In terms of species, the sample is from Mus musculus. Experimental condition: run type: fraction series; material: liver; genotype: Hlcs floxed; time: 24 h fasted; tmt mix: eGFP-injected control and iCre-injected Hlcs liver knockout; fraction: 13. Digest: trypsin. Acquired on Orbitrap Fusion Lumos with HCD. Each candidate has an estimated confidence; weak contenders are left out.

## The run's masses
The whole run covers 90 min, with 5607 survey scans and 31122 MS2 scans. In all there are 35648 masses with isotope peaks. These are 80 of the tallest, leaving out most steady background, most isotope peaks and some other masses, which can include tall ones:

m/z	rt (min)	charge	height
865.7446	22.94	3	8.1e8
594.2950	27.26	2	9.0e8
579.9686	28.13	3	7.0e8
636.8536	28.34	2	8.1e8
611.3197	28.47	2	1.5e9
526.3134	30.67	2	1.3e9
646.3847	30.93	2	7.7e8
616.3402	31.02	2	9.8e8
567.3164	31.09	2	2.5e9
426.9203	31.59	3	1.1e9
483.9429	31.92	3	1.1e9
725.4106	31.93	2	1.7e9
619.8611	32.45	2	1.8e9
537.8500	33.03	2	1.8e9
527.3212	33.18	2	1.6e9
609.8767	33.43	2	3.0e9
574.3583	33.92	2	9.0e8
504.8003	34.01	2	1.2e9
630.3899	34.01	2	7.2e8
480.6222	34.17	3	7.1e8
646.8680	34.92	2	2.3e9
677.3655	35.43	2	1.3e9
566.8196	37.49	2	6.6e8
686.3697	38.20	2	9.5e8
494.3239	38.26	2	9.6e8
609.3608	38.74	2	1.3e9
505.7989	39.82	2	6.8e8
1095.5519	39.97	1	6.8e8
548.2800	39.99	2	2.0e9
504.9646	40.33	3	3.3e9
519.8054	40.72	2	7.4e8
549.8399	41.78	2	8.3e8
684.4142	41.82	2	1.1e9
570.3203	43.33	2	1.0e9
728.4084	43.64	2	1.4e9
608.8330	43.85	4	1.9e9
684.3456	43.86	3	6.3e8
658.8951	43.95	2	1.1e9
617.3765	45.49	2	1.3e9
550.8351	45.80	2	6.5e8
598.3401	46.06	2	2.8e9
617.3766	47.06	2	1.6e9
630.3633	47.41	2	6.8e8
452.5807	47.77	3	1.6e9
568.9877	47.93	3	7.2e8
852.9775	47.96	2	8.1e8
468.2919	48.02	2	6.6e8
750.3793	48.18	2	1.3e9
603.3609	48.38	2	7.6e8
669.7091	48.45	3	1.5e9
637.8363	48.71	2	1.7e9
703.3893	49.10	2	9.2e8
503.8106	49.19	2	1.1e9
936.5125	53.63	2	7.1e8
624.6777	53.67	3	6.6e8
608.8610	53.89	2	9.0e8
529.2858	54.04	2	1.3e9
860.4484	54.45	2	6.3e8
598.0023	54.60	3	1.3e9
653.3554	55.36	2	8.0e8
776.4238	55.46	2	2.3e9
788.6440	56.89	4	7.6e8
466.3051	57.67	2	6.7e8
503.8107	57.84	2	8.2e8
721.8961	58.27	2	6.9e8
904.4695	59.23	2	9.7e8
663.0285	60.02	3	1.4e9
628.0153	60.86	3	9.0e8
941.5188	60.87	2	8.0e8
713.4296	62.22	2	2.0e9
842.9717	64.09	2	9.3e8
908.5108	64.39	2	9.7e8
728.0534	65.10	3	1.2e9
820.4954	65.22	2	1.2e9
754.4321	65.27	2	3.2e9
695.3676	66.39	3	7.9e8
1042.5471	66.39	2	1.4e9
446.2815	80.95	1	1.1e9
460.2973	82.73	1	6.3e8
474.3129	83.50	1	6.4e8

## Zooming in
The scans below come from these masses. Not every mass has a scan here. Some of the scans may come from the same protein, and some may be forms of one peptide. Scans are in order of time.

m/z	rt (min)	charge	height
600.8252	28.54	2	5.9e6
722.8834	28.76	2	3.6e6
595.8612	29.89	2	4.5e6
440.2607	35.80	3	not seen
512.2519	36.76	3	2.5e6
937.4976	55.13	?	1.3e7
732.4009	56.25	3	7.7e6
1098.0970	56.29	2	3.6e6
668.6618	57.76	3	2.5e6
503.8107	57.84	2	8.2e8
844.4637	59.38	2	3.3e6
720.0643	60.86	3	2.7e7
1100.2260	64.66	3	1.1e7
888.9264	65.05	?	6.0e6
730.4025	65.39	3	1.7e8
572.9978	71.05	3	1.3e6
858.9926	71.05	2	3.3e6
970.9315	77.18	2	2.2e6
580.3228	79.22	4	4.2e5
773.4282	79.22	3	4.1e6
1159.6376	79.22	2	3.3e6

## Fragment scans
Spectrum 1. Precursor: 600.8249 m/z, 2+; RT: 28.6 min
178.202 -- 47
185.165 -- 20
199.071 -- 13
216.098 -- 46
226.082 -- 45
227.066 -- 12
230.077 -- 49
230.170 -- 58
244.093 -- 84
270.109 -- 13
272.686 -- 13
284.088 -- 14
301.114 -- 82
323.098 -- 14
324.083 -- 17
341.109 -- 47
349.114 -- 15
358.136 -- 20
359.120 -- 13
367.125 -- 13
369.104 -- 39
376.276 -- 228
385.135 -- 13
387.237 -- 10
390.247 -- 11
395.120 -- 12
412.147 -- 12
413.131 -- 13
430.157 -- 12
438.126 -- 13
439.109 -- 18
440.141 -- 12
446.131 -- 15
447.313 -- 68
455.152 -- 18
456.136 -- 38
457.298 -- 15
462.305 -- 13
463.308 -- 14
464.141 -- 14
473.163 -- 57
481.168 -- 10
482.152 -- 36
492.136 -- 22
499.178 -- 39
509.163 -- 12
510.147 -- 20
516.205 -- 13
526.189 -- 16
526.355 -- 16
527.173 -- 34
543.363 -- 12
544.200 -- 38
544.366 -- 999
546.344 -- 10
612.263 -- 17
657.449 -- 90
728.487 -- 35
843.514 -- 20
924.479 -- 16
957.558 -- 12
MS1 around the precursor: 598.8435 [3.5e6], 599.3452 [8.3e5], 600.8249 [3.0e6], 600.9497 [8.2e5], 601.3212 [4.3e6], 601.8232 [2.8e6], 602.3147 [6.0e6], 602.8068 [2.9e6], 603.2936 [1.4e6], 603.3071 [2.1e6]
Matched peaks: 376.276 y1 +K(+229.16), 447.313 y2 +A, 544.366 y3 +P, 526.355 y3-18, 216.098 NE-28 internal, 226.082 NE-18 internal, 244.093 NE internal, 301.114 GNE internal, 230.170 whole tag
Peptide matches: {"(+42.01)-NLGNESPAK(+229.16)": "35%", "(+42.01)-NLGNESAPK(+229.16)": "15%"}
Two adjacent residues could be the other way round.

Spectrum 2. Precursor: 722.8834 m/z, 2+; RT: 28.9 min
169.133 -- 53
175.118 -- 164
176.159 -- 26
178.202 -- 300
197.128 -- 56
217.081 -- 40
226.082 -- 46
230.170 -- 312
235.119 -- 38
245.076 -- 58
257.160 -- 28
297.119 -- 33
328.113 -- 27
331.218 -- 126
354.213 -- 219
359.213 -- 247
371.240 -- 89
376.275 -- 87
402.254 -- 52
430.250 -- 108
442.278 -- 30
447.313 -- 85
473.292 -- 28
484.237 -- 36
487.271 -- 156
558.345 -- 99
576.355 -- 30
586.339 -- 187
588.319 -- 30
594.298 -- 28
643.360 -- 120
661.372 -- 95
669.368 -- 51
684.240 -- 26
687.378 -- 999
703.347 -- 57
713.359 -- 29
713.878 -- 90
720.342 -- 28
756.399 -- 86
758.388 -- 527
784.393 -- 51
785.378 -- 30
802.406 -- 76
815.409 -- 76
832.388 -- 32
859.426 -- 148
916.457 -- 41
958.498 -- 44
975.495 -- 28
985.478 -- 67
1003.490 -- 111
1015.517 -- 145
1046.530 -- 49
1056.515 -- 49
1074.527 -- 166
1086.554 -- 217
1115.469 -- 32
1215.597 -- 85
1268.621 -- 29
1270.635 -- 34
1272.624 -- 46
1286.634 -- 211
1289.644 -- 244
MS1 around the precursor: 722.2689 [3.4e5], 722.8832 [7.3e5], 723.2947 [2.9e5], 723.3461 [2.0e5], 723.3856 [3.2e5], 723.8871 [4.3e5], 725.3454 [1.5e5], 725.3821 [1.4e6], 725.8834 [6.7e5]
Matched peaks: 175.118 y1 +R, 371.240 y3 +PV, 442.278 y4 +A, 687.378 y7 +GTS, 802.406 y8 +N(+0.98), 859.426 y9 +G, 958.498 y10 +V, 1015.517 y11 +G, 1086.554 y12 +A, 359.213 b1 +(+229.16)-E, 430.250 b2 +A, 487.271 b3 +G, 586.339 b4 +V, 643.360 b5 +G, 758.388 b6 +N(+0.98), 815.409 b7 +G, 916.457 b8 +T, 1003.490 b9 +S, 1074.527 b10 +A, 257.160 y2-17, 354.213 y3-17, 669.368 y7-18, 784.393 y8-18, 785.378 y8-17, 985.478 b9-18, 1056.515 b10-18, 331.218 a1, 402.254 a2, 558.345 a4, 975.495 a9, 1046.530 a10, 713.878 parent-18(2+), 169.133 PV-28 internal, 197.128 PV internal, 230.170 whole tag
Peptide matches: {"(+229.16)-EAGVGN(+0.98)GTSAPVR": "99%"}
Source protein: m7GpppX diphosphatase (Dcps, Q9DAR7)

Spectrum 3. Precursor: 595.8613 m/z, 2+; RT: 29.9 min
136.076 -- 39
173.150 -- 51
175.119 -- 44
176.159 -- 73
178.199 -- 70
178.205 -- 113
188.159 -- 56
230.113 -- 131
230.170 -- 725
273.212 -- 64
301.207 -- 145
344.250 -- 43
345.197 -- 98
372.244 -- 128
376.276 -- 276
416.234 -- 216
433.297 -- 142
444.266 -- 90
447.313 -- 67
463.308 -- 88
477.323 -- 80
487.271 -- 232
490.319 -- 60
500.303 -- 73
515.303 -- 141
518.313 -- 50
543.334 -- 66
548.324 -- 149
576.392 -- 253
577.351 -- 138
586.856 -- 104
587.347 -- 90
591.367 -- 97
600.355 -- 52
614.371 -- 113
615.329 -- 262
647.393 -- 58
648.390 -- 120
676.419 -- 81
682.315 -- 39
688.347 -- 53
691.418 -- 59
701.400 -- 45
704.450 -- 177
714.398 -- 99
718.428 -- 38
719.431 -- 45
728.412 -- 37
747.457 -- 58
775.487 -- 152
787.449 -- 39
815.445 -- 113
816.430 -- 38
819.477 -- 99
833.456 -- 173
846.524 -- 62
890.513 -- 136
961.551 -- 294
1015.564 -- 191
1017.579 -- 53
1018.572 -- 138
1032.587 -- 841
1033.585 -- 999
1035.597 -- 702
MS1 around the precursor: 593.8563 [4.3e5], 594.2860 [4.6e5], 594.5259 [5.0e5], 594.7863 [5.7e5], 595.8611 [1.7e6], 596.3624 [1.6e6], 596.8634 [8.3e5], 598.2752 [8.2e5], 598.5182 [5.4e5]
Matched peaks: 376.276 y1 +K(+229.16), 463.308 y2 +S, 591.367 y3 +Q, 704.450 y4 +I, 775.487 y5 +A, 890.513 y6 +D, 301.207 b1 +(+229.16)-A, 416.234 b2 +D, 487.271 b3 +A, 600.355 b4 +I, 728.412 b5 +Q, 815.445 b6 +S, 273.212 a1, 787.449 a6, 586.856 parent-18(2+), 587.347 parent-17(2+), 230.170 whole tag
Peptide matches: {"(+229.16)-ADAIQSK(+229.16)": "99%"}
Source protein: Spectrin beta chain, erythrocytic (Sptb, P15508)

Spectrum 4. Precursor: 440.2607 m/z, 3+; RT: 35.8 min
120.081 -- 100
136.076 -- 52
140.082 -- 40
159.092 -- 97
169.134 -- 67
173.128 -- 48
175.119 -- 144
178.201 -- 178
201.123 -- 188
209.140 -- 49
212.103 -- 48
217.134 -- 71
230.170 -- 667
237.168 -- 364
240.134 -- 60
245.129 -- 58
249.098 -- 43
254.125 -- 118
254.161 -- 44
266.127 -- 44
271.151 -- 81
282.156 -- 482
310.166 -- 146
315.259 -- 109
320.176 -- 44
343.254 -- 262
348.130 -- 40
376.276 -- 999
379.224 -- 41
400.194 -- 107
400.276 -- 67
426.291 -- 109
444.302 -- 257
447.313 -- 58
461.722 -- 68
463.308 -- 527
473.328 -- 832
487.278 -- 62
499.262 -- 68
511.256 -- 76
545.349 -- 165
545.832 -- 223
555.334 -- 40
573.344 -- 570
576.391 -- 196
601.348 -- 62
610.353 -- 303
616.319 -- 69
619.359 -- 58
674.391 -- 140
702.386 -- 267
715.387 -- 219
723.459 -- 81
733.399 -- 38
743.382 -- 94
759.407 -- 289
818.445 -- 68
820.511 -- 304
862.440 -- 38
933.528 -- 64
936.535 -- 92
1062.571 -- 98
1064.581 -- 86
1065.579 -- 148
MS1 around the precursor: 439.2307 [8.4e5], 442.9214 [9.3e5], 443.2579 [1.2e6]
Matched peaks: 376.276 y1 +K(+229.16), 473.328 y2 +P, 237.168 y2(2+), 343.254 b1 +(+229.16)-L, 444.302 b2 +T, 573.344 b3 +E, 702.386 b4 +E, 759.407 b5 +G, 426.291 b2-18, 555.334 b3-18, 315.259 a1, 545.349 a3, 674.391 a4, 230.170 whole tag
Peptide matches: {"(+229.16)-LTEEGSPK(+229.16)": "99%"}
Source protein: Protein sel-1 homolog 1 (Sel1l, Q9Z2G6)

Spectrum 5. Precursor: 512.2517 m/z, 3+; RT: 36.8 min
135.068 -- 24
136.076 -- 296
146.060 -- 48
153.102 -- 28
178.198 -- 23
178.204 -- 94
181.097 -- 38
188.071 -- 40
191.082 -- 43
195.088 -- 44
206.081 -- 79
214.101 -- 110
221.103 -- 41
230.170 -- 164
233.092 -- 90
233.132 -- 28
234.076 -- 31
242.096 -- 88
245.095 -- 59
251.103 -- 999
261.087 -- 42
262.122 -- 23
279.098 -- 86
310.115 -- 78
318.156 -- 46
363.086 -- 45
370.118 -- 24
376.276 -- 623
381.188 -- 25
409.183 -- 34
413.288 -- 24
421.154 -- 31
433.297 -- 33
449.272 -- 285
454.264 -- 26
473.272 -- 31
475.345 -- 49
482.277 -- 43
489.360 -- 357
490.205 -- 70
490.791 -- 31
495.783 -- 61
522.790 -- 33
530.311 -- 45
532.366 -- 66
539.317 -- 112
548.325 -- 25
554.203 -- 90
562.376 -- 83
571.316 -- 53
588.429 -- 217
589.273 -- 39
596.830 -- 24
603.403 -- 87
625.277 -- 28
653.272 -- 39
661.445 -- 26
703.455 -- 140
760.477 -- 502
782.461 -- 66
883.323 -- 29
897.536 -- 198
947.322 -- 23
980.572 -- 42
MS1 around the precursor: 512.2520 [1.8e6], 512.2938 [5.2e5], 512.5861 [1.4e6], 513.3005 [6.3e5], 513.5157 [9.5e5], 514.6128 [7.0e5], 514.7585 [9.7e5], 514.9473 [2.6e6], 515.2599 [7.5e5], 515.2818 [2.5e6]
Matched peaks: 376.276 y1 +K(+229.16), 489.360 y2 +I, 588.429 y3 +V, 703.455 y4 +D, 760.477 y5 +G, 897.536 y6 +H, 449.272 y6(2+), 522.790 y7(2+) +M(+15.99), 571.316 y8(2+) +P, 279.098 b2 +DY, 947.322 b8, 980.572 y7-64, 490.791 y7-64(2+), 539.317 y8-64(2+), 261.087 b2-18, 883.323 b8-64, 251.103 a2, 195.088 HG internal, 245.095 PM(+15.99) internal, 310.115 HGD internal, 409.183 HGDV internal, 554.203 PM(+15.99)HGD internal, 653.272 PM(+15.99)HGDV internal, 136.076 Imm-Y, 230.170 whole tag
Peptide matches: {"DYDPM(+15.99)HGDVIK(+229.16)": "99%"}
Source protein: Tyrosine-protein kinase Lyn (Lyn, P25911)

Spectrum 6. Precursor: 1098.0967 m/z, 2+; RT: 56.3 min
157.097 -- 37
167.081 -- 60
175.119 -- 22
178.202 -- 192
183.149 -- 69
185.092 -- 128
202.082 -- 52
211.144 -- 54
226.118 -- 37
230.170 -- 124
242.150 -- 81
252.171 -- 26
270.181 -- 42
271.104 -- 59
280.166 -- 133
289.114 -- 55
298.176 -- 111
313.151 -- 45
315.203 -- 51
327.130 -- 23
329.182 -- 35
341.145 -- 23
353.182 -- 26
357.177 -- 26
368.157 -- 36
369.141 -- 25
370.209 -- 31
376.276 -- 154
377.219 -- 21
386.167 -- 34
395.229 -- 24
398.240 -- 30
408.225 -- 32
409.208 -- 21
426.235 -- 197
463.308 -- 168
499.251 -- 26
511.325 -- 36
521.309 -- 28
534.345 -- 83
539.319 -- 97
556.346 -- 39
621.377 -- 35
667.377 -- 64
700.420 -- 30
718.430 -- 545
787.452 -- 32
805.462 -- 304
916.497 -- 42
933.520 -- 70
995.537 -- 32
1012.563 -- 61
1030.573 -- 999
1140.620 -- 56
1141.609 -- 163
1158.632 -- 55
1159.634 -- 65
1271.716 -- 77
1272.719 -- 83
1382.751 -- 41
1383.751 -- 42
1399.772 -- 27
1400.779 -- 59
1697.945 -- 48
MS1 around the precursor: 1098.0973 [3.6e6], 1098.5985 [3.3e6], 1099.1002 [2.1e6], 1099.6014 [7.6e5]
Matched peaks: 376.276 y1 +K(+229.16), 463.308 y2 +S, 534.345 y3 +A, 621.377 y4 +S, 718.430 y5 +P, 805.462 y6 +S, 933.520 y7 +Q, 1030.573 y8 +P, 1158.632 y9 +Q, 1271.716 y10 +L, 1399.772 y11 +Q, 202.082 b2 +SN, 289.114 b3 +S, 386.167 b4 +P, 499.251 b5 +L, 700.420 y5-18, 787.452 y6-18, 916.497 y7-17, 1012.563 y8-18, 1140.620 y9-18, 1141.609 y9-17, 1382.751 y11-17, 271.104 b3-18, 368.157 b4-18, 369.141 b4-17, 157.097 SP-28 internal, 167.081 SP-18 internal, 183.149 PL-28 internal, 185.092 SP internal, 211.144 PL internal, 226.118 QP internal, 242.150 IQ internal, 280.166 SPL-18 internal, 298.176 SPL internal, 313.151 PQS internal, 329.182 SIQ internal, 370.209 QLQ internal, 395.229 SPLP internal, 426.235 PSIQ internal, 539.319 PSIQL internal, 667.377 PSIQLQ internal, 230.170 whole tag, 1159.634 y9 iso1, 1272.719 y10 iso1, 1383.751 y11-17 iso1
Peptide matches: {"SNSPLPSIQLQPQSPSASK(+229.16)": "99%"}
Source protein: Protocadherin 1 (Pcdh1, F7BJK1)

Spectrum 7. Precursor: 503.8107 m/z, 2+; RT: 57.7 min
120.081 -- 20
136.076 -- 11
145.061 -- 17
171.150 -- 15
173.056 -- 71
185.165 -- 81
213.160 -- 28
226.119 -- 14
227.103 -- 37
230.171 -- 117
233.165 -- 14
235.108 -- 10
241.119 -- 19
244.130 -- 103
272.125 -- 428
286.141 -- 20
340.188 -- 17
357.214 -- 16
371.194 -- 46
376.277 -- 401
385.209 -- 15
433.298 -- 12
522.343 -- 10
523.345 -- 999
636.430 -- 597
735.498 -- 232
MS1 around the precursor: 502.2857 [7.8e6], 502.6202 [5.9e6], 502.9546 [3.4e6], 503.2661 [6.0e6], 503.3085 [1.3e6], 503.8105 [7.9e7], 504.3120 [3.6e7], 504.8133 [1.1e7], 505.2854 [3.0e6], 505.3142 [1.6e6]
Matched peaks: no assignments
Peptide matches: none found

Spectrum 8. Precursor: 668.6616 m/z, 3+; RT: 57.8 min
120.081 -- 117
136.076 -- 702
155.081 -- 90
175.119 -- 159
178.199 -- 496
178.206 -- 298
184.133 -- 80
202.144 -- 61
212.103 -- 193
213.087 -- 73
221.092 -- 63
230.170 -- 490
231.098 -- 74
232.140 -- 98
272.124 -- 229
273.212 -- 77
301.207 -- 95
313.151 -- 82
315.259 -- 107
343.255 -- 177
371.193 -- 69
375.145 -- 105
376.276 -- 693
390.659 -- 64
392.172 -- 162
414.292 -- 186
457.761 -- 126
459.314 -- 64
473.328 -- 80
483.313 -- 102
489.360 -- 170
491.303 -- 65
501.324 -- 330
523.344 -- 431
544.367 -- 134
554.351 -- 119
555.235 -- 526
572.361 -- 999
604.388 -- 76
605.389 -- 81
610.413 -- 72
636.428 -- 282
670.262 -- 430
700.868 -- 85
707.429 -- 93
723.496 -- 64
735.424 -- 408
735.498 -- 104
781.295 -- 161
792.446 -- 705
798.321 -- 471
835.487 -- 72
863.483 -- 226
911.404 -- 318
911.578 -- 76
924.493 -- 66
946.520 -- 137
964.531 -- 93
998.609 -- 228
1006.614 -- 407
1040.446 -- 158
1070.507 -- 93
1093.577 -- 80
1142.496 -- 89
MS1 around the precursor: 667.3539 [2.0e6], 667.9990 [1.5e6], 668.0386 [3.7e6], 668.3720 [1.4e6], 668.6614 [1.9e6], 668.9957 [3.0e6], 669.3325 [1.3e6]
Matched peaks: 175.119 y1 +R, 232.140 y2 +G, 392.172 y3 +C(+57.02), 555.235 y4 +Y, 670.262 y5 +D, 798.321 y6 +Q, 911.404 y7 +L, 1040.446 y8 +E, 343.255 b1 +(+229.16)-L, 414.292 b2 +A, 501.324 b3 +S, 572.361 b4 +A, 735.424 b5 +Y, 792.446 b6 +G, 863.483 b7 +A, 964.531 b8 +T, 1093.577 b9 +E, 375.145 y3-17, 781.295 y6-17, 390.659 y6-18(2+), 483.313 b3-18, 554.351 b4-18, 946.520 b8-18, 315.259 a1, 473.328 a3, 544.367 a4, 707.429 a5, 835.487 a7, 213.087 TE-18 internal, 221.092 YG internal, 231.098 TE internal, 371.193 ELQ internal, 136.076 Imm-Y, 230.170 whole tag
Peptide matches: {"(+229.16)-LASAYGATELQDYC(+57.02)GR": "99%"}
Source protein: Galectin-3-binding protein (Lgals3bp, Q07797)

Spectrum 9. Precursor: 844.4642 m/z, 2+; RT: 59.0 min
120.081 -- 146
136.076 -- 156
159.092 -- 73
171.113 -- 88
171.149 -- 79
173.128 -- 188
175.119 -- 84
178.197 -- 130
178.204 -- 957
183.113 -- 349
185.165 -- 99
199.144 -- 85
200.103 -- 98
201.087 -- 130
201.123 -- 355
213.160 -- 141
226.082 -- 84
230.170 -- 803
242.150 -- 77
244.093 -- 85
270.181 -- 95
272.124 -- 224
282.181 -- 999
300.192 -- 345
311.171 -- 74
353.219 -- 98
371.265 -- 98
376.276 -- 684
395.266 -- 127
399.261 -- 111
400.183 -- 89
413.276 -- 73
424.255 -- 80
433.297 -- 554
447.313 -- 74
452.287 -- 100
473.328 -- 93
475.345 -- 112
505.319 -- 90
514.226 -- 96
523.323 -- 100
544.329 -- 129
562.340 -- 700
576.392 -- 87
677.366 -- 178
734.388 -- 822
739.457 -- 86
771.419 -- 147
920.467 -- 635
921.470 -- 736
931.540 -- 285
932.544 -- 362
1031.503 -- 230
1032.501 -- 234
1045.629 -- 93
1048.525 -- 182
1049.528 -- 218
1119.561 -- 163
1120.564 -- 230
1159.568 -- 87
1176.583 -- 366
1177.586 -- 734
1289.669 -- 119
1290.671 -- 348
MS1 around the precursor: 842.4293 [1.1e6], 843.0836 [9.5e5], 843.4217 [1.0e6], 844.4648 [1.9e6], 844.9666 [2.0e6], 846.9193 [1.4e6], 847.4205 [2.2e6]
Matched peaks: 376.276 y1 +K(+229.16), 433.297 y2 +G, 562.340 y3 +E, 677.366 y4 +D, 734.388 y5 +G, 920.467 y6 +W, 1048.525 y7 +Q, 1119.561 y8 +A, 1176.583 y9 +G, 1289.669 y10 +L, 201.123 b2 +VT, 300.192 b3 +V, 399.261 b4 +V, 544.329 y3-18, 1031.503 y7-17, 1159.568 y9-17, 183.113 b2-18, 282.181 b3-18, 173.128 a2, 371.265 a4, 171.113 LG internal, 171.149 VV-28 internal, 185.165 VL-28 internal, 199.144 VV internal, 200.103 AQ internal, 213.160 VL internal, 242.150 LGA internal, 270.181 VLG internal, 413.276 TVVL internal, 159.092 Imm-W, 230.170 whole tag, 921.470 y6 iso1, 1032.501 y7-17 iso1, 1049.528 y7 iso1
Peptide matches: {"VTVVLGAQWGDEGK(+229.16)": "99%"}
Source protein: Adenylosuccinate synthetase isozyme 2 (Adss2, P46664) (or a close relative)

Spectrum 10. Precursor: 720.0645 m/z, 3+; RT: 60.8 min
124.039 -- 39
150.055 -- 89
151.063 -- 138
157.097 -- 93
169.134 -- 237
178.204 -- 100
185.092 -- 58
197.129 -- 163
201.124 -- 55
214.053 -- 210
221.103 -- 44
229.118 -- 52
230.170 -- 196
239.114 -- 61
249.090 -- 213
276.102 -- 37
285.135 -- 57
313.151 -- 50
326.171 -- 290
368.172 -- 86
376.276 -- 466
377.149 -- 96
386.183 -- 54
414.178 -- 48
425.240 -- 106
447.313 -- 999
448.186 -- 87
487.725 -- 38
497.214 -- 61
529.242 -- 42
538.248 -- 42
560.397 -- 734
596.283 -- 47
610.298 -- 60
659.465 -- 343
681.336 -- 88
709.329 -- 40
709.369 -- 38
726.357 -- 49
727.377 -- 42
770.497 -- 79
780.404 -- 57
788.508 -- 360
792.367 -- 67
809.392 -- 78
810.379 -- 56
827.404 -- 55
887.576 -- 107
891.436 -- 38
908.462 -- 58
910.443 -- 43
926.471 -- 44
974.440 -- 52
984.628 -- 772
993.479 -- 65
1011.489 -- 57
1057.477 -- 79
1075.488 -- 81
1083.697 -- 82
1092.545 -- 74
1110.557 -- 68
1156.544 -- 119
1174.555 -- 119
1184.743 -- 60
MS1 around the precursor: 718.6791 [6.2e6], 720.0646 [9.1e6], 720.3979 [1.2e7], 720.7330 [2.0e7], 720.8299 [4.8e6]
Matched peaks: 376.276 y1 +K(+229.16), 447.313 y2 +A, 560.397 y3 +L, 659.465 y4 +V, 788.508 y5 +E, 887.576 y6 +V, 984.628 y7 +P, 1083.697 y8 +V, 1184.743 y9 +T, 249.090 b2 +TM(+15.99), 377.149 b3 +Q, 448.186 b4 +A, 974.440 b8, 487.725 b8(2+), 1075.488 b9 +T, 538.248 b9(2+), 1174.555 b10 +V, 770.497 y5-18, 185.092 b2-64, 313.151 b3-64, 910.443 b8-64, 1011.489 b9-64, 1057.477 b9-18, 529.242 b9-18(2+), 1110.557 b10-64, 1156.544 b10-18, 169.134 VP-28 internal, 197.129 VP internal, 201.124 TV internal, 221.103 HT-18 internal, 229.118 VE internal, 239.114 HT internal, 276.102 M(+15.99)Q internal, 285.135 FH internal, 326.171 PVE internal, 368.172 FHT-18 internal, 386.183 FHT internal, 414.178 EFH internal, 425.240 VPVE internal, 230.170 whole tag
Peptide matches: {"TM(+15.99)QALEFHTVPVEVLAK(+229.16)": "99%"}
Source protein: Galectin-3-binding protein (Lgals3bp, Q07797)

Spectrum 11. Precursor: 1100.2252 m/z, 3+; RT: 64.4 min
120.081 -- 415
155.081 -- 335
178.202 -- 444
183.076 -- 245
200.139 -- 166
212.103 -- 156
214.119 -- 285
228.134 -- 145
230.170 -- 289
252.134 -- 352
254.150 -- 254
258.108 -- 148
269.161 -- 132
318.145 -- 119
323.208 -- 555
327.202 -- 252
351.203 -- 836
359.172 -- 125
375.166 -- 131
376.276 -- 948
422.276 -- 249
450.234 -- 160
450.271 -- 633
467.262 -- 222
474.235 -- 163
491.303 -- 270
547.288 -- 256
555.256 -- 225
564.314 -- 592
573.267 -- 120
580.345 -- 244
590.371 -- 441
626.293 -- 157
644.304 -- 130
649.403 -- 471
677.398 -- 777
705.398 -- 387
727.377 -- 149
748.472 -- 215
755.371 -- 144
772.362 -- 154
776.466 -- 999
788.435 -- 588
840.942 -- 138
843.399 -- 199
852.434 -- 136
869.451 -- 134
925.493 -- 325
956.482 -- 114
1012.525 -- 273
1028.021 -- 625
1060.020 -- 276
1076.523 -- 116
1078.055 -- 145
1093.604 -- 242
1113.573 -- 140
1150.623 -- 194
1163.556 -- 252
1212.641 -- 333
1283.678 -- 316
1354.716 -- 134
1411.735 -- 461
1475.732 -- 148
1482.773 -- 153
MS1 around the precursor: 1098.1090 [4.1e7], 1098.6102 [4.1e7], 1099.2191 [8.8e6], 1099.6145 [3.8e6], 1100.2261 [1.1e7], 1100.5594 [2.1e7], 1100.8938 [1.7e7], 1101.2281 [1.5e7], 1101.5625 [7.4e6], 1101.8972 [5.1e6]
Matched peaks: no assignments
Peptide matches: unassigned

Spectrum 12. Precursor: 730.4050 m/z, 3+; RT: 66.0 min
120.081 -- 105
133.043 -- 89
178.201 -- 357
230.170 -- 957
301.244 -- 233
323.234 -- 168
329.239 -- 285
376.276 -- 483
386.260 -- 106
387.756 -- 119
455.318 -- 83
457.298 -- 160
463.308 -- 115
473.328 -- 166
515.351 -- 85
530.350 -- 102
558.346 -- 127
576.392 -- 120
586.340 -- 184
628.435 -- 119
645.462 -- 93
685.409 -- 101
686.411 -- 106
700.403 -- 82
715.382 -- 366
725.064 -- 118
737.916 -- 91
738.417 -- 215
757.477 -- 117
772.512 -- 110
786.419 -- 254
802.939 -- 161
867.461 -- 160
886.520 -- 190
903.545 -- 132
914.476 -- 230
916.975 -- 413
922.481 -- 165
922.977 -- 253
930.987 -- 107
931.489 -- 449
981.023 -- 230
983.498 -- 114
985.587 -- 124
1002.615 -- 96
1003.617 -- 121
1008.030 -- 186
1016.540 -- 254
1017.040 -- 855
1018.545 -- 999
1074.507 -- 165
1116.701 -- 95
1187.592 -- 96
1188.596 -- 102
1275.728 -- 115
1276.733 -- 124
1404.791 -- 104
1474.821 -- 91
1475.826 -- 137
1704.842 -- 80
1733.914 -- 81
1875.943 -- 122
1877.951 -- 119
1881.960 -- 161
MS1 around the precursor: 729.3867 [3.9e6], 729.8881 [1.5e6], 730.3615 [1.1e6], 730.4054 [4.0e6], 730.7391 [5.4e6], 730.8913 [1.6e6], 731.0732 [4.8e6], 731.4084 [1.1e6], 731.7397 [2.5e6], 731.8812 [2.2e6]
Matched peaks: 376.276 y1 +K(+229.16), 645.462 y3 +LR, 323.234 y3(2+), 387.756 y4(2+) +E, 903.545 y5 +E, 1002.615 y6 +V, 1275.728 y8 +C(+57.02)L, 1474.821 y10 +AQ, 737.916 y10(2+), 930.987 y13(2+) +QEE, 329.239 b1 +(+229.16)-V, 457.298 b2 +Q, 586.340 b3 +E, 715.382 b4 +E, 786.419 b5 +A, 914.476 b6 +Q, 1074.507 b7 +C(+57.02), 1187.592 b8 +L, 515.351 y2-17, 628.435 y3-17, 757.477 y4-17, 886.520 y5-17, 985.587 y6-17, 922.481 y13-17(2+), 301.244 a1, 133.043 Imm-C(cam), 230.170 whole tag, 922.977 y13-17(2+) iso1, 1003.617 y6 iso1, 1188.596 b8 iso1, 1276.733 y8 iso1, 1475.826 y10 iso1
Peptide matches: {"(+229.16)-VQEEAQC(+57.02)LVEELRK(+229.16)": "99%"}
Source protein: Cytochrome P450 2C29 (Cyp2c29, Q64458) (or a close relative)

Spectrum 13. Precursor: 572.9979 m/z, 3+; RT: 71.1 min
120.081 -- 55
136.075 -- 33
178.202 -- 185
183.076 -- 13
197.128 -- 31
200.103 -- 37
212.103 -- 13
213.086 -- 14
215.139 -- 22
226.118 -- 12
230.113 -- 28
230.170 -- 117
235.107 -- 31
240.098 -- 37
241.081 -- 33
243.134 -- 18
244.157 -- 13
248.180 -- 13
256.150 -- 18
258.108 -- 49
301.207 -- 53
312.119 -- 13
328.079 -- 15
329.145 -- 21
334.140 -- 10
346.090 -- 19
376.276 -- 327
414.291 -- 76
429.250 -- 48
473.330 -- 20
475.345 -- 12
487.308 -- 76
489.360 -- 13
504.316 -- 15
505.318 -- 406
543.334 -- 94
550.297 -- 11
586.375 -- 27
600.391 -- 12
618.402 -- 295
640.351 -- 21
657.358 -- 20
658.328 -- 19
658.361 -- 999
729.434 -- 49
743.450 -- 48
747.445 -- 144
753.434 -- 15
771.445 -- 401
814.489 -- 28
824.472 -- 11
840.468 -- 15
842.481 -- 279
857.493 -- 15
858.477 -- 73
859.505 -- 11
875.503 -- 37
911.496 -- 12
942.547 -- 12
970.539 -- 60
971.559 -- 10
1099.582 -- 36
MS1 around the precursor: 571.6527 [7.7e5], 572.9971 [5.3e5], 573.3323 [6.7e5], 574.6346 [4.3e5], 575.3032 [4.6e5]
Matched peaks: 376.276 y1 +K(+229.16), 505.318 y2 +E, 618.402 y3 +L, 747.445 y4 +E, 875.503 y5 +Q, 301.207 b1 +(+229.16)-A, 414.291 b2 +L, 543.334 b3 +E, 658.361 b4 +D, 771.445 b5 +L, 842.481 b6 +A, 970.539 b7 +Q, 1099.582 b8 +E, 487.308 y2-18, 244.157 y2-18(2+), 600.391 y3-18, 729.434 y4-18, 857.493 y5-18, 858.477 y5-17, 429.250 y5-18(2+), 640.351 b4-18, 753.434 b5-18, 824.472 b6-18, 743.450 a5, 814.489 a6, 942.547 a7, 200.103 AQ internal, 215.139 LE-28 internal, 230.113 QE-28 internal, 240.098 QE-18 internal, 243.134 LE internal, 258.108 QE internal, 329.145 AQE internal, 230.170 whole tag
Peptide matches: {"(+229.16)-ALEDLAQELEK(+229.16)": "99%"}
Source protein: Spectrin beta chain, erythrocytic (Sptb, P15508)

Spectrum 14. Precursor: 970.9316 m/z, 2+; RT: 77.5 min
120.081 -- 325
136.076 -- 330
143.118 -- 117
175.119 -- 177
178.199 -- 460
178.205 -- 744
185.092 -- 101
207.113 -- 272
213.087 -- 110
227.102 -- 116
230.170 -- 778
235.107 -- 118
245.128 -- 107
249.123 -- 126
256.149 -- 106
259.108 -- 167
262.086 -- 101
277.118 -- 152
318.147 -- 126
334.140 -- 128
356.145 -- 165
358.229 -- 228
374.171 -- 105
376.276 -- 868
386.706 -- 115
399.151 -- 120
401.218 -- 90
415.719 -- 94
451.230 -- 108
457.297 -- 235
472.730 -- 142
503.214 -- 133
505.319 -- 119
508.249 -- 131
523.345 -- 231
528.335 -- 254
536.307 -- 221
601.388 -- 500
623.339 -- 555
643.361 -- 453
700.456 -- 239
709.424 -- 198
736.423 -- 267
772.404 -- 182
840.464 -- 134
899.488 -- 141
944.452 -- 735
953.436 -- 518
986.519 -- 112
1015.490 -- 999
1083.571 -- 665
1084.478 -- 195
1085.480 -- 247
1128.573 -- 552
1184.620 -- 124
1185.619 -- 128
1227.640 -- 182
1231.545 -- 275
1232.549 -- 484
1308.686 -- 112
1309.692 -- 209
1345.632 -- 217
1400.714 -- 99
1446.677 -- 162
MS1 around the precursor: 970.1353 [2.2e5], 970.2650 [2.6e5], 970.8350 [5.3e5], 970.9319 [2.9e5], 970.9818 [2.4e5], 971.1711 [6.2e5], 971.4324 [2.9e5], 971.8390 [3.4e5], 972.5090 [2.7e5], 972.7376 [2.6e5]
Matched peaks: 175.119 y1 +R, 451.230 y3 +FE, 953.436 y7, 1084.478 y8 +M, 1231.545 y9 +F, 235.107 b2 +SF, 1085.480 b9, 1232.549 b10 +F, 318.147 b3-18, 207.113 a2, 120.081 Imm-F
Peptide matches: {"SFTC(+57.02)TLFMPFEEFER": "99%"}
Source protein: Kynurenine 3-monooxygenase (Kmo, Q91WN4)

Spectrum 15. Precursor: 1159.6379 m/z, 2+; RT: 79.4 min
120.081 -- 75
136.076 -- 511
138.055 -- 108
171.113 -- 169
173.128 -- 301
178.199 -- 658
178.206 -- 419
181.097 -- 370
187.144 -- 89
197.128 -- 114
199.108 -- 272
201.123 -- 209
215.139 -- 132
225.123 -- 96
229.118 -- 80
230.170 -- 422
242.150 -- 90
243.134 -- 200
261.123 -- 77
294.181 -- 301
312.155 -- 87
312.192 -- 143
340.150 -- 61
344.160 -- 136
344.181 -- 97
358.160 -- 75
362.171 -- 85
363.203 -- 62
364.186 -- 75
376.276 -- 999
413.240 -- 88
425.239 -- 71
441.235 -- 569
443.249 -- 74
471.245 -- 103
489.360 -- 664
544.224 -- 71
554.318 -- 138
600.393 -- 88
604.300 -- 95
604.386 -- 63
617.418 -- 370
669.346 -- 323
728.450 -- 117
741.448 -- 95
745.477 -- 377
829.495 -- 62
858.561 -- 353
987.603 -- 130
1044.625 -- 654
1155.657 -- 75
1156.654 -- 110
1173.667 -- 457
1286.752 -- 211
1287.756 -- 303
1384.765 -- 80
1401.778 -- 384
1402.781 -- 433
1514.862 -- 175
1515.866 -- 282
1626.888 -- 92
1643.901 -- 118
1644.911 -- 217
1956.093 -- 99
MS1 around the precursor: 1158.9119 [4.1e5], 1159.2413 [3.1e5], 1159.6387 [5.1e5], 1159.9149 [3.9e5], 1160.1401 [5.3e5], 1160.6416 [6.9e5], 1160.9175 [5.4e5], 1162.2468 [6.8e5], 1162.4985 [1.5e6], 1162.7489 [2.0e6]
Matched peaks: 376.276 y1 +K(+229.16), 489.360 y2 +L, 617.418 y3 +Q, 745.477 y4 +Q, 858.561 y5 +L, 987.603 y6 +E, 1044.625 y7 +G, 1173.667 y8 +E, 1286.752 y9 +I, 1401.778 y10 +D, 1514.862 y11 +I, 1643.901 y12 +E, 201.123 b2 +SI, 364.186 b3 +Y, 600.393 y3-17, 728.450 y4-17, 1155.657 y8-18, 1384.765 y10-17, 1626.888 y12-17, 173.128 a2, 171.113 PT-28 internal, 181.097 PT-18 internal, 187.144 TL-28 internal, 197.128 TL-18 internal, 199.108 PT internal, 215.139 TL internal, 225.123 LE-18 internal, 229.118 ID internal, 242.150 LQ internal, 243.134 LE internal, 261.123 YP internal, 294.181 PTL-18 internal, 312.192 PTL internal, 340.150 EID-18 internal, 344.160 YPT-18 internal, 344.181 TLE internal, 358.160 EID internal, 362.171 YPT internal, 441.235 PTLE internal, 471.245 LEID internal, 554.318 PTLEI internal, 669.346 PTLEID internal, 136.076 Imm-Y, 230.170 whole tag, 1287.756 y9 iso1, 1402.781 y10 iso1, 1515.866 y11 iso1, 1644.911 y12 iso1
Peptide matches: {"SIYPTLEIDIEGELQQLK(+229.16)": "99%"}
Source protein: Adenylosuccinate synthetase isozyme 2 (Adss2, P46664)

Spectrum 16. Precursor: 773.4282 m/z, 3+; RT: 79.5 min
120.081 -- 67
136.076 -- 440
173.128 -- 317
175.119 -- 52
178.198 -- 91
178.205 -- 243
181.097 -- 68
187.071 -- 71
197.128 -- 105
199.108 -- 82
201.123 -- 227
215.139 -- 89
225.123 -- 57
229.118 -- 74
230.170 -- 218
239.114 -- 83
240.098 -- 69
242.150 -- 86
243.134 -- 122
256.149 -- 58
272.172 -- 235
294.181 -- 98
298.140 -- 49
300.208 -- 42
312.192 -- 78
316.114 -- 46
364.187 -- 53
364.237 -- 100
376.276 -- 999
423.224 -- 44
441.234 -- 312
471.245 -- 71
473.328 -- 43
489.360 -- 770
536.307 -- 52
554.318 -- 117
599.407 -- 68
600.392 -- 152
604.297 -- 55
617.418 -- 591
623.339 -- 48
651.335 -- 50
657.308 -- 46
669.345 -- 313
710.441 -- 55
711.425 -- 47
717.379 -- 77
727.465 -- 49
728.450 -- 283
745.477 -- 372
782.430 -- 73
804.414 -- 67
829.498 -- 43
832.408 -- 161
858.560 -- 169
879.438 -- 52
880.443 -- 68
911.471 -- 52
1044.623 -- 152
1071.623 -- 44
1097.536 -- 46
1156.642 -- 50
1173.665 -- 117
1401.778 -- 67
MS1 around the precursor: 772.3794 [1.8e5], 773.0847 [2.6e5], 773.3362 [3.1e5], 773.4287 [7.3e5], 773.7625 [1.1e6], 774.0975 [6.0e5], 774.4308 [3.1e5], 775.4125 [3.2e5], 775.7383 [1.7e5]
Same neutral mass as scan 15, at another charge and at about the same time. The peaks in common include scan 15's y1, y2, y3, y4, y5, y7, y8 and y10.
Matched peaks: 376.276 y1 +K(+229.16), 489.360 y2 +L, 617.418 y3 +Q, 745.477 y4 +Q, 858.560 y5 +L, 1044.623 y7 +GE, 1173.665 y8 +E, 1401.778 y10 +DI, 201.123 b2 +SI, 364.187 b3 +Y, 804.414 b7, 599.407 y3-18, 600.392 y3-17, 727.465 y4-18, 728.450 y4-17, 1156.642 y8-17, 173.128 a2, 181.097 PT-18 internal, 187.071 EG internal, 197.128 TL-18 internal, 199.108 PT internal, 215.139 TL internal, 225.123 LE-18 internal, 229.118 ID internal, 242.150 LQ internal, 243.134 LE internal, 294.181 PTL-18 internal, 312.192 PTL internal, 316.114 EGE internal, 441.234 PTLE internal, 471.245 LEID internal, 554.318 PTLEI internal, 669.345 PTLEID internal, 136.076 Imm-Y, 230.170 whole tag
Peptide matches: {"SIYPTLEIDIEGELQQLK(+229.16)": "99%"}
Source protein: Adenylosuccinate synthetase isozyme 2 (Adss2, P46664)

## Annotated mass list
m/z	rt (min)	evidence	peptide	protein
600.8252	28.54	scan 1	(+42.01)-NLGNESPAK(+229.16) (only a guess)	-
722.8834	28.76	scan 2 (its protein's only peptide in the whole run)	(+229.16)-EAGVGN(+0.98)GTSAPVR	Dcps (rests on one peptide)
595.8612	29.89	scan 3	(+229.16)-ADAIQSK(+229.16)	Sptb
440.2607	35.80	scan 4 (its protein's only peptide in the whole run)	(+229.16)-LTEEGSPK(+229.16)	Sel1l (rests on one peptide)
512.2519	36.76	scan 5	DYDPM(+15.99)HGDVIK(+229.16)	Lyn
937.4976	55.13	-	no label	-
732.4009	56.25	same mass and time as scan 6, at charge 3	SNSPLPSIQLQPQSPSASK(+229.16)	Pcdh1
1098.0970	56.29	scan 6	SNSPLPSIQLQPQSPSASK(+229.16)	Pcdh1
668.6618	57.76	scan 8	(+229.16)-LASAYGATELQDYC(+57.02)GR	Lgals3bp
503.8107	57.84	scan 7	no label	-
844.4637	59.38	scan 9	VTVVLGAQWGDEGK(+229.16)	Adss2 (or a close relative)
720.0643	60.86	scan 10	TM(+15.99)QALEFHTVPVEVLAK(+229.16)	Lgals3bp
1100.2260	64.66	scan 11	no label	-
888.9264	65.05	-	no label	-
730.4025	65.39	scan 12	(+229.16)-VQEEAQC(+57.02)LVEELRK(+229.16)	Cyp2c29 (or a close relative)
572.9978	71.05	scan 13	(+229.16)-ALEDLAQELEK(+229.16)	Sptb
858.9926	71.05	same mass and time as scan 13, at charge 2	(+229.16)-ALEDLAQELEK(+229.16)	Sptb
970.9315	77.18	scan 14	SFTC(+57.02)TLFMPFEEFER	Kmo
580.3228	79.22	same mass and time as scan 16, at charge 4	SIYPTLEIDIEGELQQLK(+229.16)	Adss2
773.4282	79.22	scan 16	SIYPTLEIDIEGELQQLK(+229.16)	Adss2
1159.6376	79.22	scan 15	SIYPTLEIDIEGELQQLK(+229.16)	Adss2

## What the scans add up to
- Scans 3 and 13: 2 peptides of Spectrin beta chain, erythrocytic (Sptb, P15508). These scans cover residues 472-482 and 1862-1868 of its 2128 residues.
- Scans 8 and 10: 2 peptides of Galectin-3-binding protein (Lgals3bp, Q07797). These scans cover residues 230-245 and 377-393 of its 577 residues.
- Scans 9, 15 and 16: 2 peptides of Adenylosuccinate synthetase isozyme 2 (Adss2, P46664). These scans cover residues 30-43 and 204-221 of its 456 residues. 1 of the peptides could also come from a close relative.